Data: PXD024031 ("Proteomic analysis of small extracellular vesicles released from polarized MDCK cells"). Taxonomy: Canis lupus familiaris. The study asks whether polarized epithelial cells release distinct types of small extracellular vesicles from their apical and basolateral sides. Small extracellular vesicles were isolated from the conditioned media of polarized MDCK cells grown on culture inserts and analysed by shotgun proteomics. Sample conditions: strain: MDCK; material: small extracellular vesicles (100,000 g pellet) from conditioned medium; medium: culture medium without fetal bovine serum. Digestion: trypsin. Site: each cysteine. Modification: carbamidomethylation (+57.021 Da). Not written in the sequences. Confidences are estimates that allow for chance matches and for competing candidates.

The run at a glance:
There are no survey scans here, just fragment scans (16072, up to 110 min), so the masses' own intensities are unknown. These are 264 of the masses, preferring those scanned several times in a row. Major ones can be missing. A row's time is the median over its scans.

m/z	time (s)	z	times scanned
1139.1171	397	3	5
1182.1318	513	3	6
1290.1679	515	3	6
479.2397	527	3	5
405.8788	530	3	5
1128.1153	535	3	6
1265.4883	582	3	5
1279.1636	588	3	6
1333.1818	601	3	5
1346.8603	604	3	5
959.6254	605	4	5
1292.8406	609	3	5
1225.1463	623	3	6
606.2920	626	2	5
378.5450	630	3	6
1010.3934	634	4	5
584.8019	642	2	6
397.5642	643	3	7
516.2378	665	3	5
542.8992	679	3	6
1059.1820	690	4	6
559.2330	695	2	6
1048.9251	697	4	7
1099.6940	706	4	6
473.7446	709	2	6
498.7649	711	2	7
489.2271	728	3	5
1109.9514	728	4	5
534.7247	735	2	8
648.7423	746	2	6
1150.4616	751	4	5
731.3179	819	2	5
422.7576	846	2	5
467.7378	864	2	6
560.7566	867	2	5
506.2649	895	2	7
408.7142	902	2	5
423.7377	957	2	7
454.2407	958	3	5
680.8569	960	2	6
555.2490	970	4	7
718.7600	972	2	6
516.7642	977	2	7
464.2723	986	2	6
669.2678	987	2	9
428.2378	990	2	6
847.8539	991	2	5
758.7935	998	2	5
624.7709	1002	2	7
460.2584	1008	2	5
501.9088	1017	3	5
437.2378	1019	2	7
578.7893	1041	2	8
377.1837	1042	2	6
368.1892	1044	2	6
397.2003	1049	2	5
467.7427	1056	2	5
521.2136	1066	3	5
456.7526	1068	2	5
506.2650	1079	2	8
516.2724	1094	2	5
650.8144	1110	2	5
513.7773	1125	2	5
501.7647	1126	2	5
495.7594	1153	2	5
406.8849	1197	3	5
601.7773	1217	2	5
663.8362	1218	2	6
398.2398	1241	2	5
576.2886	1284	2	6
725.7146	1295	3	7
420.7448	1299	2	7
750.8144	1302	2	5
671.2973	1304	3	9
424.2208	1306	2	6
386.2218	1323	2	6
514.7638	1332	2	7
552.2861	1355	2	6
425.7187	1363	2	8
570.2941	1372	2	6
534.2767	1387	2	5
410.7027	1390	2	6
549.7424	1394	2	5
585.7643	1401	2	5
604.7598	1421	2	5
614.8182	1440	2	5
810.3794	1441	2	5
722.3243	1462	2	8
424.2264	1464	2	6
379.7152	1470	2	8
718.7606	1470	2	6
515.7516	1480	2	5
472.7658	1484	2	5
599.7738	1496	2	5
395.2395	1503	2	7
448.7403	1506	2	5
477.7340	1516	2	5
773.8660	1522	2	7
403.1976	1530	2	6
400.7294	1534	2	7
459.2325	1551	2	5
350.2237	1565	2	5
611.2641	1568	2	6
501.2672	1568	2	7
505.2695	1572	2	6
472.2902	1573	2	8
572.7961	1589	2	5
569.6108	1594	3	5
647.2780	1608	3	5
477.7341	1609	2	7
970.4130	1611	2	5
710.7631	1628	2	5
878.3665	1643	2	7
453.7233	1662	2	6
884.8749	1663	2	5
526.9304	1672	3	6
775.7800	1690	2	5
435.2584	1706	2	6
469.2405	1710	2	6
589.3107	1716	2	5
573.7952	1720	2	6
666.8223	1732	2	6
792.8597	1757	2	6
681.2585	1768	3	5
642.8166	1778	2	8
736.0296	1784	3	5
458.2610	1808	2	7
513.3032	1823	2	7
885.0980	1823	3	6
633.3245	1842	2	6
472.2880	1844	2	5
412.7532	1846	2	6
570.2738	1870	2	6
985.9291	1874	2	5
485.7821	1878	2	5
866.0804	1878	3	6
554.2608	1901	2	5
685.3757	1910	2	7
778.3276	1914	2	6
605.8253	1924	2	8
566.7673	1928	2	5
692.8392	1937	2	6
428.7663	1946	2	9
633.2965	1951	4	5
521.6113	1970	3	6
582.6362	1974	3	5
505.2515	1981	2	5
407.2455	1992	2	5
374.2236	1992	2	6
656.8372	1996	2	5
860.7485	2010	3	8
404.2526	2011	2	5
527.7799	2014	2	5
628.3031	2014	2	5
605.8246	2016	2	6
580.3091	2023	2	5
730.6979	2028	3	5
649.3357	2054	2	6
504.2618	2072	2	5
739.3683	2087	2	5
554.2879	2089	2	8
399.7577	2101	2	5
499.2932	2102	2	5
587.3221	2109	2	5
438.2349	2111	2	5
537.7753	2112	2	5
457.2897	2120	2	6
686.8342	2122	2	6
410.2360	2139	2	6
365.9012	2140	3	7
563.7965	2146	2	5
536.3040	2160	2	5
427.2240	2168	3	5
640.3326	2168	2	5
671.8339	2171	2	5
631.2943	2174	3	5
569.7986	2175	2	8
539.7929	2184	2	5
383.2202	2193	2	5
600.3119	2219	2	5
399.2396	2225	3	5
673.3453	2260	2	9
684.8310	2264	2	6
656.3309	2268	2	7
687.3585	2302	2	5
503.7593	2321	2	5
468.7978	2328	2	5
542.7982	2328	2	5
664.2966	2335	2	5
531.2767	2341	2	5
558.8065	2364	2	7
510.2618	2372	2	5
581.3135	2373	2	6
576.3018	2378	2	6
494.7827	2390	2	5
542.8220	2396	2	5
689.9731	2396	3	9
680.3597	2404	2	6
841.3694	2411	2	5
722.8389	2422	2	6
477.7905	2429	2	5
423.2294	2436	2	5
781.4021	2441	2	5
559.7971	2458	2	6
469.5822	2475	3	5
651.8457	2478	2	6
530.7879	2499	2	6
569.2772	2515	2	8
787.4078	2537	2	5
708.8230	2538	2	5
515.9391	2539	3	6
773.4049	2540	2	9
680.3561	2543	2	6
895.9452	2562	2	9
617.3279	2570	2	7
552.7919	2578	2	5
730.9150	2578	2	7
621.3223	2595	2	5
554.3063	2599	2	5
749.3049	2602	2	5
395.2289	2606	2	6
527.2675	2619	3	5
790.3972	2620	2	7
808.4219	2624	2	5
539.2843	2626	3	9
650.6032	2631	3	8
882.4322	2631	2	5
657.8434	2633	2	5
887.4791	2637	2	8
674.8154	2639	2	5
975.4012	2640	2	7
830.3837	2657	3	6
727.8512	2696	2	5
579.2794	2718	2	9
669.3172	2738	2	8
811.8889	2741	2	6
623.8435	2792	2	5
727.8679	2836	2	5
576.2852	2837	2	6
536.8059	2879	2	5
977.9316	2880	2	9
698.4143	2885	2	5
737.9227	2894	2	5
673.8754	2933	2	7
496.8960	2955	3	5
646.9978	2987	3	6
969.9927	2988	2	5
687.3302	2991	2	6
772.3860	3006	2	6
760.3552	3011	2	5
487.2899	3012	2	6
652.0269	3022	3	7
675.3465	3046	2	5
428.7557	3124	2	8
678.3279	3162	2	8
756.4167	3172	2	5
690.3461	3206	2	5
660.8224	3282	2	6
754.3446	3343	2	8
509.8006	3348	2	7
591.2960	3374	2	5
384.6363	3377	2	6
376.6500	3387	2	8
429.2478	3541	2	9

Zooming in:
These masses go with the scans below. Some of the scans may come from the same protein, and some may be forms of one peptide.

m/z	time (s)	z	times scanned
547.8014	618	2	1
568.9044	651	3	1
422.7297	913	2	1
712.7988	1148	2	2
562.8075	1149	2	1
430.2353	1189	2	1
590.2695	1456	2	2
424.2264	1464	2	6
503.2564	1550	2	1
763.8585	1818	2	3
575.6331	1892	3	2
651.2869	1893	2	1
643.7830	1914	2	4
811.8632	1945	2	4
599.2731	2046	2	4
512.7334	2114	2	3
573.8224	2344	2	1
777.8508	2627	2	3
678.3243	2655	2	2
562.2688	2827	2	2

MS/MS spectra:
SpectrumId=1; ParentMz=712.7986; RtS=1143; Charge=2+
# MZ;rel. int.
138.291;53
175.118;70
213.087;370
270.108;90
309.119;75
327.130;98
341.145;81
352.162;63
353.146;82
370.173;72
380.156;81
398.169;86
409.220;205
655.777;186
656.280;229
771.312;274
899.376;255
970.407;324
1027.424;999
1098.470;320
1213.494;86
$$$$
Peaks accounted for: 175.12 (y1), 409.22 (y3), 771.31 (y6), 899.38 (y7), 970.41 (y8), 1027.42 (y9), 1098.47 (y10), 1213.49 (y11), 655.78 (y12++), 327.13 (b4), 398.17 (b5), 309.12 (b4-H2O), 380.16 (b5-H2O), 370.17 (a5), 213.09 (internal PD), 270.11 (internal GPD), 341.15 (internal GPDA), 656.28 (y12++ isotope)
Ranked matches:
* GGPDAGAQCSDAYR - 0.99
Source protein: Glycolipid transfer protein domain containing 2 (GLTPD2, A0A8P0SK50)

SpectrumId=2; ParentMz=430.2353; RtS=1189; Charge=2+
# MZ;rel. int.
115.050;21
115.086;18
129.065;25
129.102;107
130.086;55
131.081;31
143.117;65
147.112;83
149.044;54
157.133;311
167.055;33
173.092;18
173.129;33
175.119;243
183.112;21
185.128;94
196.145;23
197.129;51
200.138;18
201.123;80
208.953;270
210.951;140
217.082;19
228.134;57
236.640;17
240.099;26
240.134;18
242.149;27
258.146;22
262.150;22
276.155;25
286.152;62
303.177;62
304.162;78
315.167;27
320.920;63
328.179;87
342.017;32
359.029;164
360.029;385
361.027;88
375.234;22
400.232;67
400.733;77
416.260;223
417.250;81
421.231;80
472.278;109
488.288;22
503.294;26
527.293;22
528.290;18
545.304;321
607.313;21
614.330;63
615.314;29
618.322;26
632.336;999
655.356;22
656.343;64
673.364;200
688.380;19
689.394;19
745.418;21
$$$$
Peaks accounted for: 175.12 (y1), 303.18 (y2), 416.26 (y3), 545.30 (y4), 632.34 (y5), 745.42 (y6), 115.05 (b2), 228.13 (b3), 315.17 (b4), 286.15 (y2-NH3), 527.29 (y4-H2O), 614.33 (y5-H2O), 615.31 (y5-NH3), 200.14 (a3), 421.23 (p-H2O++), 240.13 (internal GIS-H2O), 258.15 (internal GIS)
Ranked matches:
* GGISEIQR - 0.99
Source protein: Complement C1r subcomponent (C1R, A0A8I3PJQ7)

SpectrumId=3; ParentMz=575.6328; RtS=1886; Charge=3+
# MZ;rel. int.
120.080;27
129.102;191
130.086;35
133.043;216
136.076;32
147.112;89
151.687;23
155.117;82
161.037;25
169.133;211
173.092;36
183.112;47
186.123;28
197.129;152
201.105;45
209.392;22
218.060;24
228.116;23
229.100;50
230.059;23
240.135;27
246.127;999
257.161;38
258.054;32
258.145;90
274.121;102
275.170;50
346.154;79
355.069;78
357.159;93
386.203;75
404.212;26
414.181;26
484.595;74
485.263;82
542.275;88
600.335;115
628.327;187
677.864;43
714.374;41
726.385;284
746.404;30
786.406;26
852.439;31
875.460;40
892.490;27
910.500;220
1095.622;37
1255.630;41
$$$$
Peaks accounted for: 147.11 (y1), 275.17 (y2), 404.21 (y3), 600.34 (y5), 714.37 (y6), 910.50 (y8), 1095.62 (y10), 1255.63 (y11), 628.33 (y11++), 677.86 (y12++), 726.39 (y13++), 484.60 (y13+++), 274.12 (b2), 129.10 (y1-H2O), 130.09 (y1-NH3), 257.16 (y2-H2O), 258.15 (y2-NH3), 386.20 (y3-H2O), 485.26 (y4-H2O), 892.49 (y8-H2O), 133.04 (a1), 246.13 (a2), 169.13 (internal PV-CO), 186.12 (internal GK), 197.13 (internal PV), 218.06 (internal CG), 346.15 (internal CGK), 357.16 (internal PVC), 414.18 (internal PVCG), 542.28 (internal PVCGK)
Ranked matches:
* CLPVCGKPVNPVEQK - 0.99
Source protein: Complement C1r subcomponent (C1R, A0A8I3PJQ7)

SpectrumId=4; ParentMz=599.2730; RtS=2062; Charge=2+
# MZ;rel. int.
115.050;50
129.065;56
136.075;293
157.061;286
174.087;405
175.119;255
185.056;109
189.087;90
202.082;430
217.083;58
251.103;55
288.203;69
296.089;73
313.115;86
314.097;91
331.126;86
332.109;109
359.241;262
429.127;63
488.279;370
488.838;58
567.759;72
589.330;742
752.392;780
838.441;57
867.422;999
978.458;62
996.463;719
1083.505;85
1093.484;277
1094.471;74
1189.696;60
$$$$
Peaks accounted for: 175.12 (y1), 288.20 (y2), 359.24 (y3), 488.28 (y4), 589.33 (y5), 752.39 (y6), 867.42 (y7), 996.46 (y8), 1083.51 (y9), 202.08 (b2), 331.13 (b3), 978.46 (y8-H2O), 185.06 (b2-NH3), 313.12 (b3-H2O), 314.10 (b3-NH3), 429.13 (b4-NH3), 174.09 (a2), 189.09 (internal SE-CO), 217.08 (internal SE), 332.11 (internal SED), 136.08 (Imm-Y)
Ranked matches:
* NSEDYTEALR - 0.99
Source protein: NPC1 like intracellular cholesterol transporter 1 (NPC1L1, A0A8C0TPF8)

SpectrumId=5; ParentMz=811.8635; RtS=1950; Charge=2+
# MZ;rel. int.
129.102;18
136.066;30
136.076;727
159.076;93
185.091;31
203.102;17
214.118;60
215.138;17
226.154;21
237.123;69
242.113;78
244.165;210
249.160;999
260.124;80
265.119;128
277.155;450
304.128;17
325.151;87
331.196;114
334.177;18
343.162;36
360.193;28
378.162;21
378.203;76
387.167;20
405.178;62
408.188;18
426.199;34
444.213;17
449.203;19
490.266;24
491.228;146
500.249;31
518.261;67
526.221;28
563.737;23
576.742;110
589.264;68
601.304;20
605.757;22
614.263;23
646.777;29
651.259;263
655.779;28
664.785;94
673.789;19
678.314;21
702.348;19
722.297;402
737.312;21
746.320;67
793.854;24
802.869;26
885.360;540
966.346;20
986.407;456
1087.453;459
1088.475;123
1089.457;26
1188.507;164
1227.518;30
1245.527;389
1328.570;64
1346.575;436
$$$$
Peaks accounted for: 244.17 (y2), 331.20 (y3), 491.23 (y4), 651.26 (y5), 722.30 (y6), 885.36 (y7), 986.41 (y8), 1087.45 (y9), 1188.51 (y10), 1245.53 (y11), 1346.58 (y12), 673.79 (y12++), 277.16 (b2), 378.20 (b3), 129.10 (y1-H2O), 226.15 (y2-H2O), 1227.52 (y11-H2O), 614.26 (y11-H2O++), 1328.57 (y12-H2O), 664.79 (y12-H2O++), 746.32 (y13-H2O++), 360.19 (b3-H2O), 518.26 (b5-H2O), 249.16 (a2), 159.08 (internal TG), 185.09 (internal SP), 203.10 (internal TT), 237.12 (internal YT-CO), 242.11 (internal TGT-H2O), 260.12 (internal TGT), 265.12 (internal YT), 136.08 (Imm-Y)
Ranked matches:
* LYTGTTTYACCSPK - 0.99
Source protein: NPC1 like intracellular cholesterol transporter 1 (NPC1L1, A0A8C0TPF8)

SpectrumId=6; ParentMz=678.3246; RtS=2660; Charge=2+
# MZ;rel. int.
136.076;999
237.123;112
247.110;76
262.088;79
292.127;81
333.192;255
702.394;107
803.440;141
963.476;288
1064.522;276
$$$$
Peaks accounted for: 333.19 (y2), 702.39 (y6), 803.44 (y7), 963.48 (y8), 1064.52 (y9), 292.13 (b3), 262.09 (internal TC), 136.08 (Imm-Y)
Ranked matches:
* GAYTCTAQGIWK - 0.90
Source protein: Complement C1r subcomponent (C1R, A0A8I3PJQ7)

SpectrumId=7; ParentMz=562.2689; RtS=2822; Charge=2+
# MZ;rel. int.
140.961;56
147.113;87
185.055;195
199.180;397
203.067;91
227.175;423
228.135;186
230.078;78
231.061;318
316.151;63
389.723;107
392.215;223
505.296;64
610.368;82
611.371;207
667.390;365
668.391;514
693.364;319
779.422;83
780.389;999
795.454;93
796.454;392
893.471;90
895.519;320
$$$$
Peaks accounted for: 147.11 (y1), 392.22 (y4), 505.30 (y5), 693.36 (y7), 780.39 (y8), 893.47 (y9), 231.06 (b2), 203.07 (a2), 316.15 (a3)
Ranked matches:
* DDISGMISSAK - 0.99
Source protein: Laminin subunit alpha-3 (LAMA3, A0A8C0P419)

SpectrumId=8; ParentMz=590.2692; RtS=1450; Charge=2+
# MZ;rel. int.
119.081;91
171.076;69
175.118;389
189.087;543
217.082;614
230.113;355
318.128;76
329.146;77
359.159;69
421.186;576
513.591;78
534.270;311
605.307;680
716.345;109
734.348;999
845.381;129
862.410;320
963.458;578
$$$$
Peaks accounted for: 175.12 (y1), 421.19 (y3), 534.27 (y4), 605.31 (y5), 734.35 (y6), 862.41 (y7), 963.46 (y8), 217.08 (b2), 318.13 (b3), 716.35 (y6-H2O), 845.38 (y7-NH3), 189.09 (a2), 230.11 (internal TQ), 329.15 (internal QEA)
Ranked matches:
* SETQEAIMDR - 0.99
Source protein: Laminin subunit alpha-3 (LAMA3, A0A8C0P419)

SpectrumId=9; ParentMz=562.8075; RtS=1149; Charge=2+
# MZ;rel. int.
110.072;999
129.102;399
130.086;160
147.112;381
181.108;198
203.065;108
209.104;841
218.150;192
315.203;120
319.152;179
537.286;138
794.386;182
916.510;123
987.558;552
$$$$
Peaks accounted for: 147.11 (y1), 218.15 (y2), 916.51 (y8), 987.56 (y9), 209.10 (b2), 537.29 (b5), 794.39 (b7), 129.10 (y1-H2O), 130.09 (y1-NH3), 319.15 (b3-H2O), 181.11 (a2), 110.07 (Imm-H)
Ranked matches:
* HAQSLQELAK - 0.99
Source protein: Laminin subunit alpha-3 (LAMA3, A0A8C0P419)

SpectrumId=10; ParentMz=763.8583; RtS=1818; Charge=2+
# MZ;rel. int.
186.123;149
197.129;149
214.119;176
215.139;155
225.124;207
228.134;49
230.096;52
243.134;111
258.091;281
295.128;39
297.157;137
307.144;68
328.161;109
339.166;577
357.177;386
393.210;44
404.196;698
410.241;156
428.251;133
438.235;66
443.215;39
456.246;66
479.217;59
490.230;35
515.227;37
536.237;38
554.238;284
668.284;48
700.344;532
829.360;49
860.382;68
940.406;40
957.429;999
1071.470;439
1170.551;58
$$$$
Peaks accounted for: 307.14 (y2), 404.20 (y3), 700.34 (y6), 860.38 (y7), 957.43 (y8), 479.22 (y8++), 1071.47 (y9), 536.24 (y9++), 243.13 (b2), 357.18 (b3), 456.25 (b4), 515.23 (y4-NH3), 940.41 (y8-NH3), 225.12 (b2-H2O), 339.17 (b3-H2O), 438.24 (b4-H2O), 215.14 (a2), 428.25 (a4), 186.12 (internal NV-CO), 214.12 (internal NV), 228.13 (internal LN), 230.10 (internal PC-CO), 258.09 (internal PC), 297.16 (internal PAQ), 328.16 (internal NVN), 554.24 (internal PCPAQ)
Ranked matches:
* ELNVNPCPAQPCK - 0.99
Source protein: NPC intracellular cholesterol transporter 2 (NPC2, Q28895)

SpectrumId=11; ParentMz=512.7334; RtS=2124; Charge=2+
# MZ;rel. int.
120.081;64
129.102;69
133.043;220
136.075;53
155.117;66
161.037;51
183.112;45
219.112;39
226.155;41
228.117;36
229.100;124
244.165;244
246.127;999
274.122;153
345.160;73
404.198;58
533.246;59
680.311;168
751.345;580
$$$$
Peaks accounted for: 244.17 (y2), 404.20 (y3), 533.25 (y4), 680.31 (y5), 751.35 (y6), 274.12 (b2), 345.16 (b3), 129.10 (y1-H2O), 226.16 (y2-H2O), 133.04 (a1), 246.13 (a2), 219.11 (internal AF), 120.08 (Imm-F)
Ranked matches:
* CLAFECPK - 0.99
Source protein: Fibulin-1 (FBLN1, A0A8P0P8W2)

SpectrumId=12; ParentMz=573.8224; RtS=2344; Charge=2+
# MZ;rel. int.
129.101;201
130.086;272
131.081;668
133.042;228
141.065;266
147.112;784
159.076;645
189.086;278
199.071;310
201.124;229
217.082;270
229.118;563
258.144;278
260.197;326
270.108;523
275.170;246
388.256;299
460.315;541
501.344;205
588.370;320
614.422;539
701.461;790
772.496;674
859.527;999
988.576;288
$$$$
Peaks accounted for: 147.11 (y1), 260.20 (y2), 460.32 (y4), 588.37 (y5), 701.46 (y6), 772.50 (y7), 859.53 (y8), 988.58 (y9), 159.08 (b2), 129.10 (y1-H2O), 130.09 (y1-NH3), 141.07 (b2-H2O), 270.11 (b3-H2O), 131.08 (a2), 189.09 (internal SE-CO), 199.07 (internal SE-H2O), 201.12 (internal TV), 217.08 (internal SE)
Ranked matches:
* ASESALQTVIK - 0.99
Source protein: Laminin subunit alpha-3 (LAMA3, A0A8C0P419)

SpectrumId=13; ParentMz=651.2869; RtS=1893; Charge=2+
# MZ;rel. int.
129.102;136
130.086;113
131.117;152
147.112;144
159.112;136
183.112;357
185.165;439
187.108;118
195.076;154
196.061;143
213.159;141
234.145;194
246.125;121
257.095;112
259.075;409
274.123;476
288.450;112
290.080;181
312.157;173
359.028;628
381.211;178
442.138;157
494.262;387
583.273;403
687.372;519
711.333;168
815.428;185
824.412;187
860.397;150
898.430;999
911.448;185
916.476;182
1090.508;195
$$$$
Peaks accounted for: 147.11 (y1), 234.15 (y2), 381.21 (y3), 583.27 (y5), 711.33 (y6), 824.41 (y7), 911.45 (y8), 129.10 (y1-H2O), 130.09 (y1-NH3), 259.08 (b2-H2O)
Ranked matches:
* EM[Oxidation]NSLQSDFSK - 0.99
Source protein: Laminin subunit alpha-3 (LAMA3, A0A8C0P419)

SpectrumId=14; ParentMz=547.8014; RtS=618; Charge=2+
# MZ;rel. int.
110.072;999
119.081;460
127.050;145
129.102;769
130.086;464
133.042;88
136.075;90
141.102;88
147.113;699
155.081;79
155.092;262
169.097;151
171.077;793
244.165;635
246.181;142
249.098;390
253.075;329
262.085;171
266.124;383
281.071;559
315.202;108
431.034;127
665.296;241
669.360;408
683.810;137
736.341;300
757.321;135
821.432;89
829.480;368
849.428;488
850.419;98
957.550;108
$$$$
Peaks accounted for: 147.11 (y1), 246.18 (y2), 244.17 (y5++), 829.48 (y8), 957.55 (y9), 266.12 (b2), 665.30 (b6), 736.34 (b7), 849.43 (b8), 129.10 (y1-H2O), 130.09 (y1-NH3), 249.10 (b2-NH3), 821.43 (a8), 110.07 (Imm-H)
Ranked matches:
* HQVENGALVK - 0.99
Source protein: Laminin subunit alpha-3 (LAMA3, A0A8C0P419)

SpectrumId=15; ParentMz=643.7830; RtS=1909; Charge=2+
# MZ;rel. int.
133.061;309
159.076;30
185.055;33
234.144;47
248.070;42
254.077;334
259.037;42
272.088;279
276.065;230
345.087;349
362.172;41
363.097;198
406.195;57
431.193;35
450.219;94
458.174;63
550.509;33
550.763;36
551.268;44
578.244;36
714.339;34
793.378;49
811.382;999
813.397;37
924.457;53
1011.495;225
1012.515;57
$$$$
Peaks accounted for: 234.14 (y2), 450.22 (y4), 551.27 (y5), 714.34 (y6), 811.38 (y7), 406.20 (y7++), 924.46 (y8), 1011.50 (y9), 276.07 (b2), 363.10 (b3), 793.38 (y7-H2O), 345.09 (b3-H2O), 458.17 (b4-H2O), 248.07 (a2), 362.17 (internal PYT), 578.24 (internal PYTSE)
Ranked matches:
* DCSLPYTSESK - 0.99
Source protein: Fibulin-1 (FBLN1, A0A8P0P8W2)

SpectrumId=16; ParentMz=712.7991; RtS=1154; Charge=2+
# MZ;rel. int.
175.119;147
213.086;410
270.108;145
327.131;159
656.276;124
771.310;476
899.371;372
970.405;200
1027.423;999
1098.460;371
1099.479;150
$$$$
The same precursor as scan 1 and at about the same time. Recurring here: that scan's b4, y1, y6, y7, y8, y9 and y10.
Peaks accounted for: 175.12 (y1), 771.31 (y6), 899.37 (y7), 970.41 (y8), 1027.42 (y9), 1098.46 (y10), 327.13 (b4), 213.09 (internal PD), 270.11 (internal GPD)
Ranked matches:
* GGPDAGAQCSDAYR - 0.90
Source protein: Glycolipid transfer protein domain containing 2 (GLTPD2, A0A8P0SK50)

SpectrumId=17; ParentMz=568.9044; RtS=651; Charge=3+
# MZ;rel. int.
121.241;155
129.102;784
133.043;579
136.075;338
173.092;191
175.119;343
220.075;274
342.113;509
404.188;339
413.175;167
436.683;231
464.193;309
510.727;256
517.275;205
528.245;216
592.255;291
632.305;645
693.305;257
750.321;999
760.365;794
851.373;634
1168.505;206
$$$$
Peaks accounted for: 175.12 (y1), 464.19 (y3), 592.26 (y4), 693.31 (y5), 750.32 (y6), 851.37 (y7), 1168.51 (y10), 133.04 (a1), 220.08 (a2), 136.08 (Imm-Y)
Ranked matches:
* CSCKPGYTGTQCER picked at isotope +1 - 0.99
Source protein: Laminin subunit alpha-3 (LAMA3, A0A8C0P419)

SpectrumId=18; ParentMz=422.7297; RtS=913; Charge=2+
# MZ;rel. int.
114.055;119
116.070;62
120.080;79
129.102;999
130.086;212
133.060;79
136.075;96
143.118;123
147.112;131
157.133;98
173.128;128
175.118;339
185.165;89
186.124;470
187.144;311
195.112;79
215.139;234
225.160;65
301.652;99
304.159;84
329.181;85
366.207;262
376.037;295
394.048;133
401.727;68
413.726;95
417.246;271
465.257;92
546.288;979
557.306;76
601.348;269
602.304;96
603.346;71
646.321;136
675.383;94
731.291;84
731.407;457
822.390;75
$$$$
Peaks accounted for: 175.12 (y1), 304.16 (y2), 417.25 (y3), 546.29 (y4), 731.41 (y6), 366.21 (y6++), 114.06 (b1), 329.18 (y5-NH3++), 413.73 (p-H2O++)
Ranked matches:
* [Acetyl]-AGKELER - 0.98
Source protein: Vesicle-associated membrane protein 5 (A0A8C0RHN1)

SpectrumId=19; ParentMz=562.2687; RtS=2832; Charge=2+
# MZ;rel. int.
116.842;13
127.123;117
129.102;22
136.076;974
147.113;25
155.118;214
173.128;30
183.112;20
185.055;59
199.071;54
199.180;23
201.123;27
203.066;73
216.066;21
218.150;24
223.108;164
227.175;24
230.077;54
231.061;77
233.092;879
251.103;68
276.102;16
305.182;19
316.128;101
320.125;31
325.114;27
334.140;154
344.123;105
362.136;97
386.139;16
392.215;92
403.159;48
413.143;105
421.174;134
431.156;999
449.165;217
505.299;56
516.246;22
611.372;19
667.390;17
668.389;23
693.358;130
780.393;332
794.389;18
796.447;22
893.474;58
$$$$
Same precursor as scan 7 and at about the same time. The peaks in common include scan 7's b2, y1, y4, y5, y7, y8 and y9.
Peaks accounted for: 147.11 (y1), 218.15 (y2), 305.18 (y3), 392.22 (y4), 505.30 (y5), 693.36 (y7), 780.39 (y8), 893.47 (y9), 231.06 (b2), 129.10 (y1-H2O), 201.12 (y2-NH3), 203.07 (a2)
Ranked matches:
* DDISGMISSAK - 0.99
Source protein: Laminin subunit alpha-3 (LAMA3, A0A8C0P419)

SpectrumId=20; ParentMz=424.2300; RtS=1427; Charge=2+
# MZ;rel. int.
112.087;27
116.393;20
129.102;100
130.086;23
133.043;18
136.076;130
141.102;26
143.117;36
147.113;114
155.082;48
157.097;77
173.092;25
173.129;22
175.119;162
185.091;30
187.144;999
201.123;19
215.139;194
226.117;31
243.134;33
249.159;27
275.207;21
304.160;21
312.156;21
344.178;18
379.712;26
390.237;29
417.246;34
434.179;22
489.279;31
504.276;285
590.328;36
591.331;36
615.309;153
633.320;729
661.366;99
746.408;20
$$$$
Peaks accounted for: 175.12 (y1), 304.16 (y2), 417.25 (y3), 504.28 (y4), 633.32 (y5), 746.41 (y6), 215.14 (b2), 344.18 (b3), 615.31 (y5-H2O), 187.14 (a2), 173.13 (internal SL-CO), 201.12 (internal SL), 243.13 (internal LE), 112.09 (Imm-R-NH3)
Ranked matches:
* TLESLER - 0.98
Source protein: Laminin subunit alpha-3 (LAMA3, A0A8C0P419)

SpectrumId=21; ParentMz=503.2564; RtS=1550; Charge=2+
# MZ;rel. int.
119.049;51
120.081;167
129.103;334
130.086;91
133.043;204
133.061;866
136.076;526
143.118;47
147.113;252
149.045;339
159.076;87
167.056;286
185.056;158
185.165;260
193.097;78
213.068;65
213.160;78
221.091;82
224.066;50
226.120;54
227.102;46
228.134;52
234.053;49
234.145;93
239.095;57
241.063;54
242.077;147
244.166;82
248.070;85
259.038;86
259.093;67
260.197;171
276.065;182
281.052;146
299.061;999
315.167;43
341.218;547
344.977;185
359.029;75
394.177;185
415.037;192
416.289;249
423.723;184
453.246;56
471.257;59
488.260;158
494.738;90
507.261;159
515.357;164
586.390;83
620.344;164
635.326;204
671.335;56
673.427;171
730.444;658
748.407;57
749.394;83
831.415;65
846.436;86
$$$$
Peaks accounted for: 147.11 (y1), 260.20 (y2), 416.29 (y4), 515.36 (y5), 586.39 (y6), 673.43 (y7), 730.44 (y8), 276.07 (b2), 129.10 (y1-H2O), 130.09 (y1-NH3), 248.07 (a2), 494.74 (p-NH3++), 228.13 (internal AVG), 315.17 (internal GSAV), 133.04 (Imm-C(cam))
Ranked matches:
* DCGSAVGVIK - 0.99
Source protein: NPC intracellular cholesterol transporter 2 (NPC2, Q28895)

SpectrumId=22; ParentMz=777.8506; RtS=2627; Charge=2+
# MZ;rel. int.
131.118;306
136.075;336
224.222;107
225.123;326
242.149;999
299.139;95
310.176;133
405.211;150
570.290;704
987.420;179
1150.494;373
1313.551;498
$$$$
Peaks accounted for: 310.18 (y2), 570.29 (y4), 987.42 (y7), 1150.49 (y8), 1313.55 (y9), 242.15 (b2), 405.21 (b3), 225.12 (b2-NH3), 136.08 (Imm-Y)
Ranked matches:
* IQYYCQEPYYK - 0.99
Source protein: Complement C1r subcomponent (C1R, A0A8I3PJQ7)

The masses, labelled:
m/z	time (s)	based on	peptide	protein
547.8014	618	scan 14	HQVENGALVK	LAMA3
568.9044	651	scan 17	CSCKPGYTGTQCER picked at isotope +1	LAMA3
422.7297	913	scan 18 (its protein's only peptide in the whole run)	[Acetyl]-AGKELER	Vesicle-associated membrane protein 5 (A0A8C0RHN1) (rests on one peptide)
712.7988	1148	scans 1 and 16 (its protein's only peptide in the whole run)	GGPDAGAQCSDAYR	GLTPD2 (rests on one peptide)
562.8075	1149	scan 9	HAQSLQELAK	LAMA3
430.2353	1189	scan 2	GGISEIQR	C1R
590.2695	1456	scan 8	SETQEAIMDR	LAMA3
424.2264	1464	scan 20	TLESLER	LAMA3
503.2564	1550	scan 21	DCGSAVGVIK	NPC2
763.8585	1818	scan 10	ELNVNPCPAQPCK	NPC2
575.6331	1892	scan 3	CLPVCGKPVNPVEQK	C1R
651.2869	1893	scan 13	EM[Oxidation]NSLQSDFSK	LAMA3
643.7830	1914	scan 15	DCSLPYTSESK	FBLN1
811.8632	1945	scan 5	LYTGTTTYACCSPK	NPC1L1
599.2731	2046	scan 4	NSEDYTEALR	NPC1L1
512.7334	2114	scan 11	CLAFECPK	FBLN1
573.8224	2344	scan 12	ASESALQTVIK	LAMA3
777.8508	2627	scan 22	IQYYCQEPYYK	C1R
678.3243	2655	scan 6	GAYTCTAQGIWK	C1R
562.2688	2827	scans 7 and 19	DDISGMISSAK	LAMA3

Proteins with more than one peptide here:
- Scans 2, 3, 6 and 22: 4 peptides of Complement C1r subcomponent (C1R, A0A8I3PJQ7). These scans cover residues 478-488, 493-512 and 523-537 of its 781 residues.
- Scans 4 and 5: 2 peptides of NPC1 like intracellular cholesterol transporter 1 (NPC1L1, A0A8C0TPF8). These scans cover residues 81-94 and 1058-1067 of its 1325 residues.
- Scans 7, 8, 9, 12, 13, 14, 17, 19 and 20: 8 peptides of Laminin subunit alpha-3 (LAMA3, A0A8C0P419). These scans cover residues 1758-1771, 2016-2025, 2065-2071, 2075-2085, 2148-2157, 2202-2212, 2282-2292 and 2483-2492 of its 3337 residues.
- Scans 10 and 21: 2 peptides of NPC intracellular cholesterol transporter 2 (NPC2, Q28895). These scans cover residues 26-48 of its 149 residues.
- Scans 11 and 15: 2 peptides of Fibulin-1 (FBLN1, A0A8P0P8W2). These scans cover residues 105-115 and 610-617 of its 762 residues.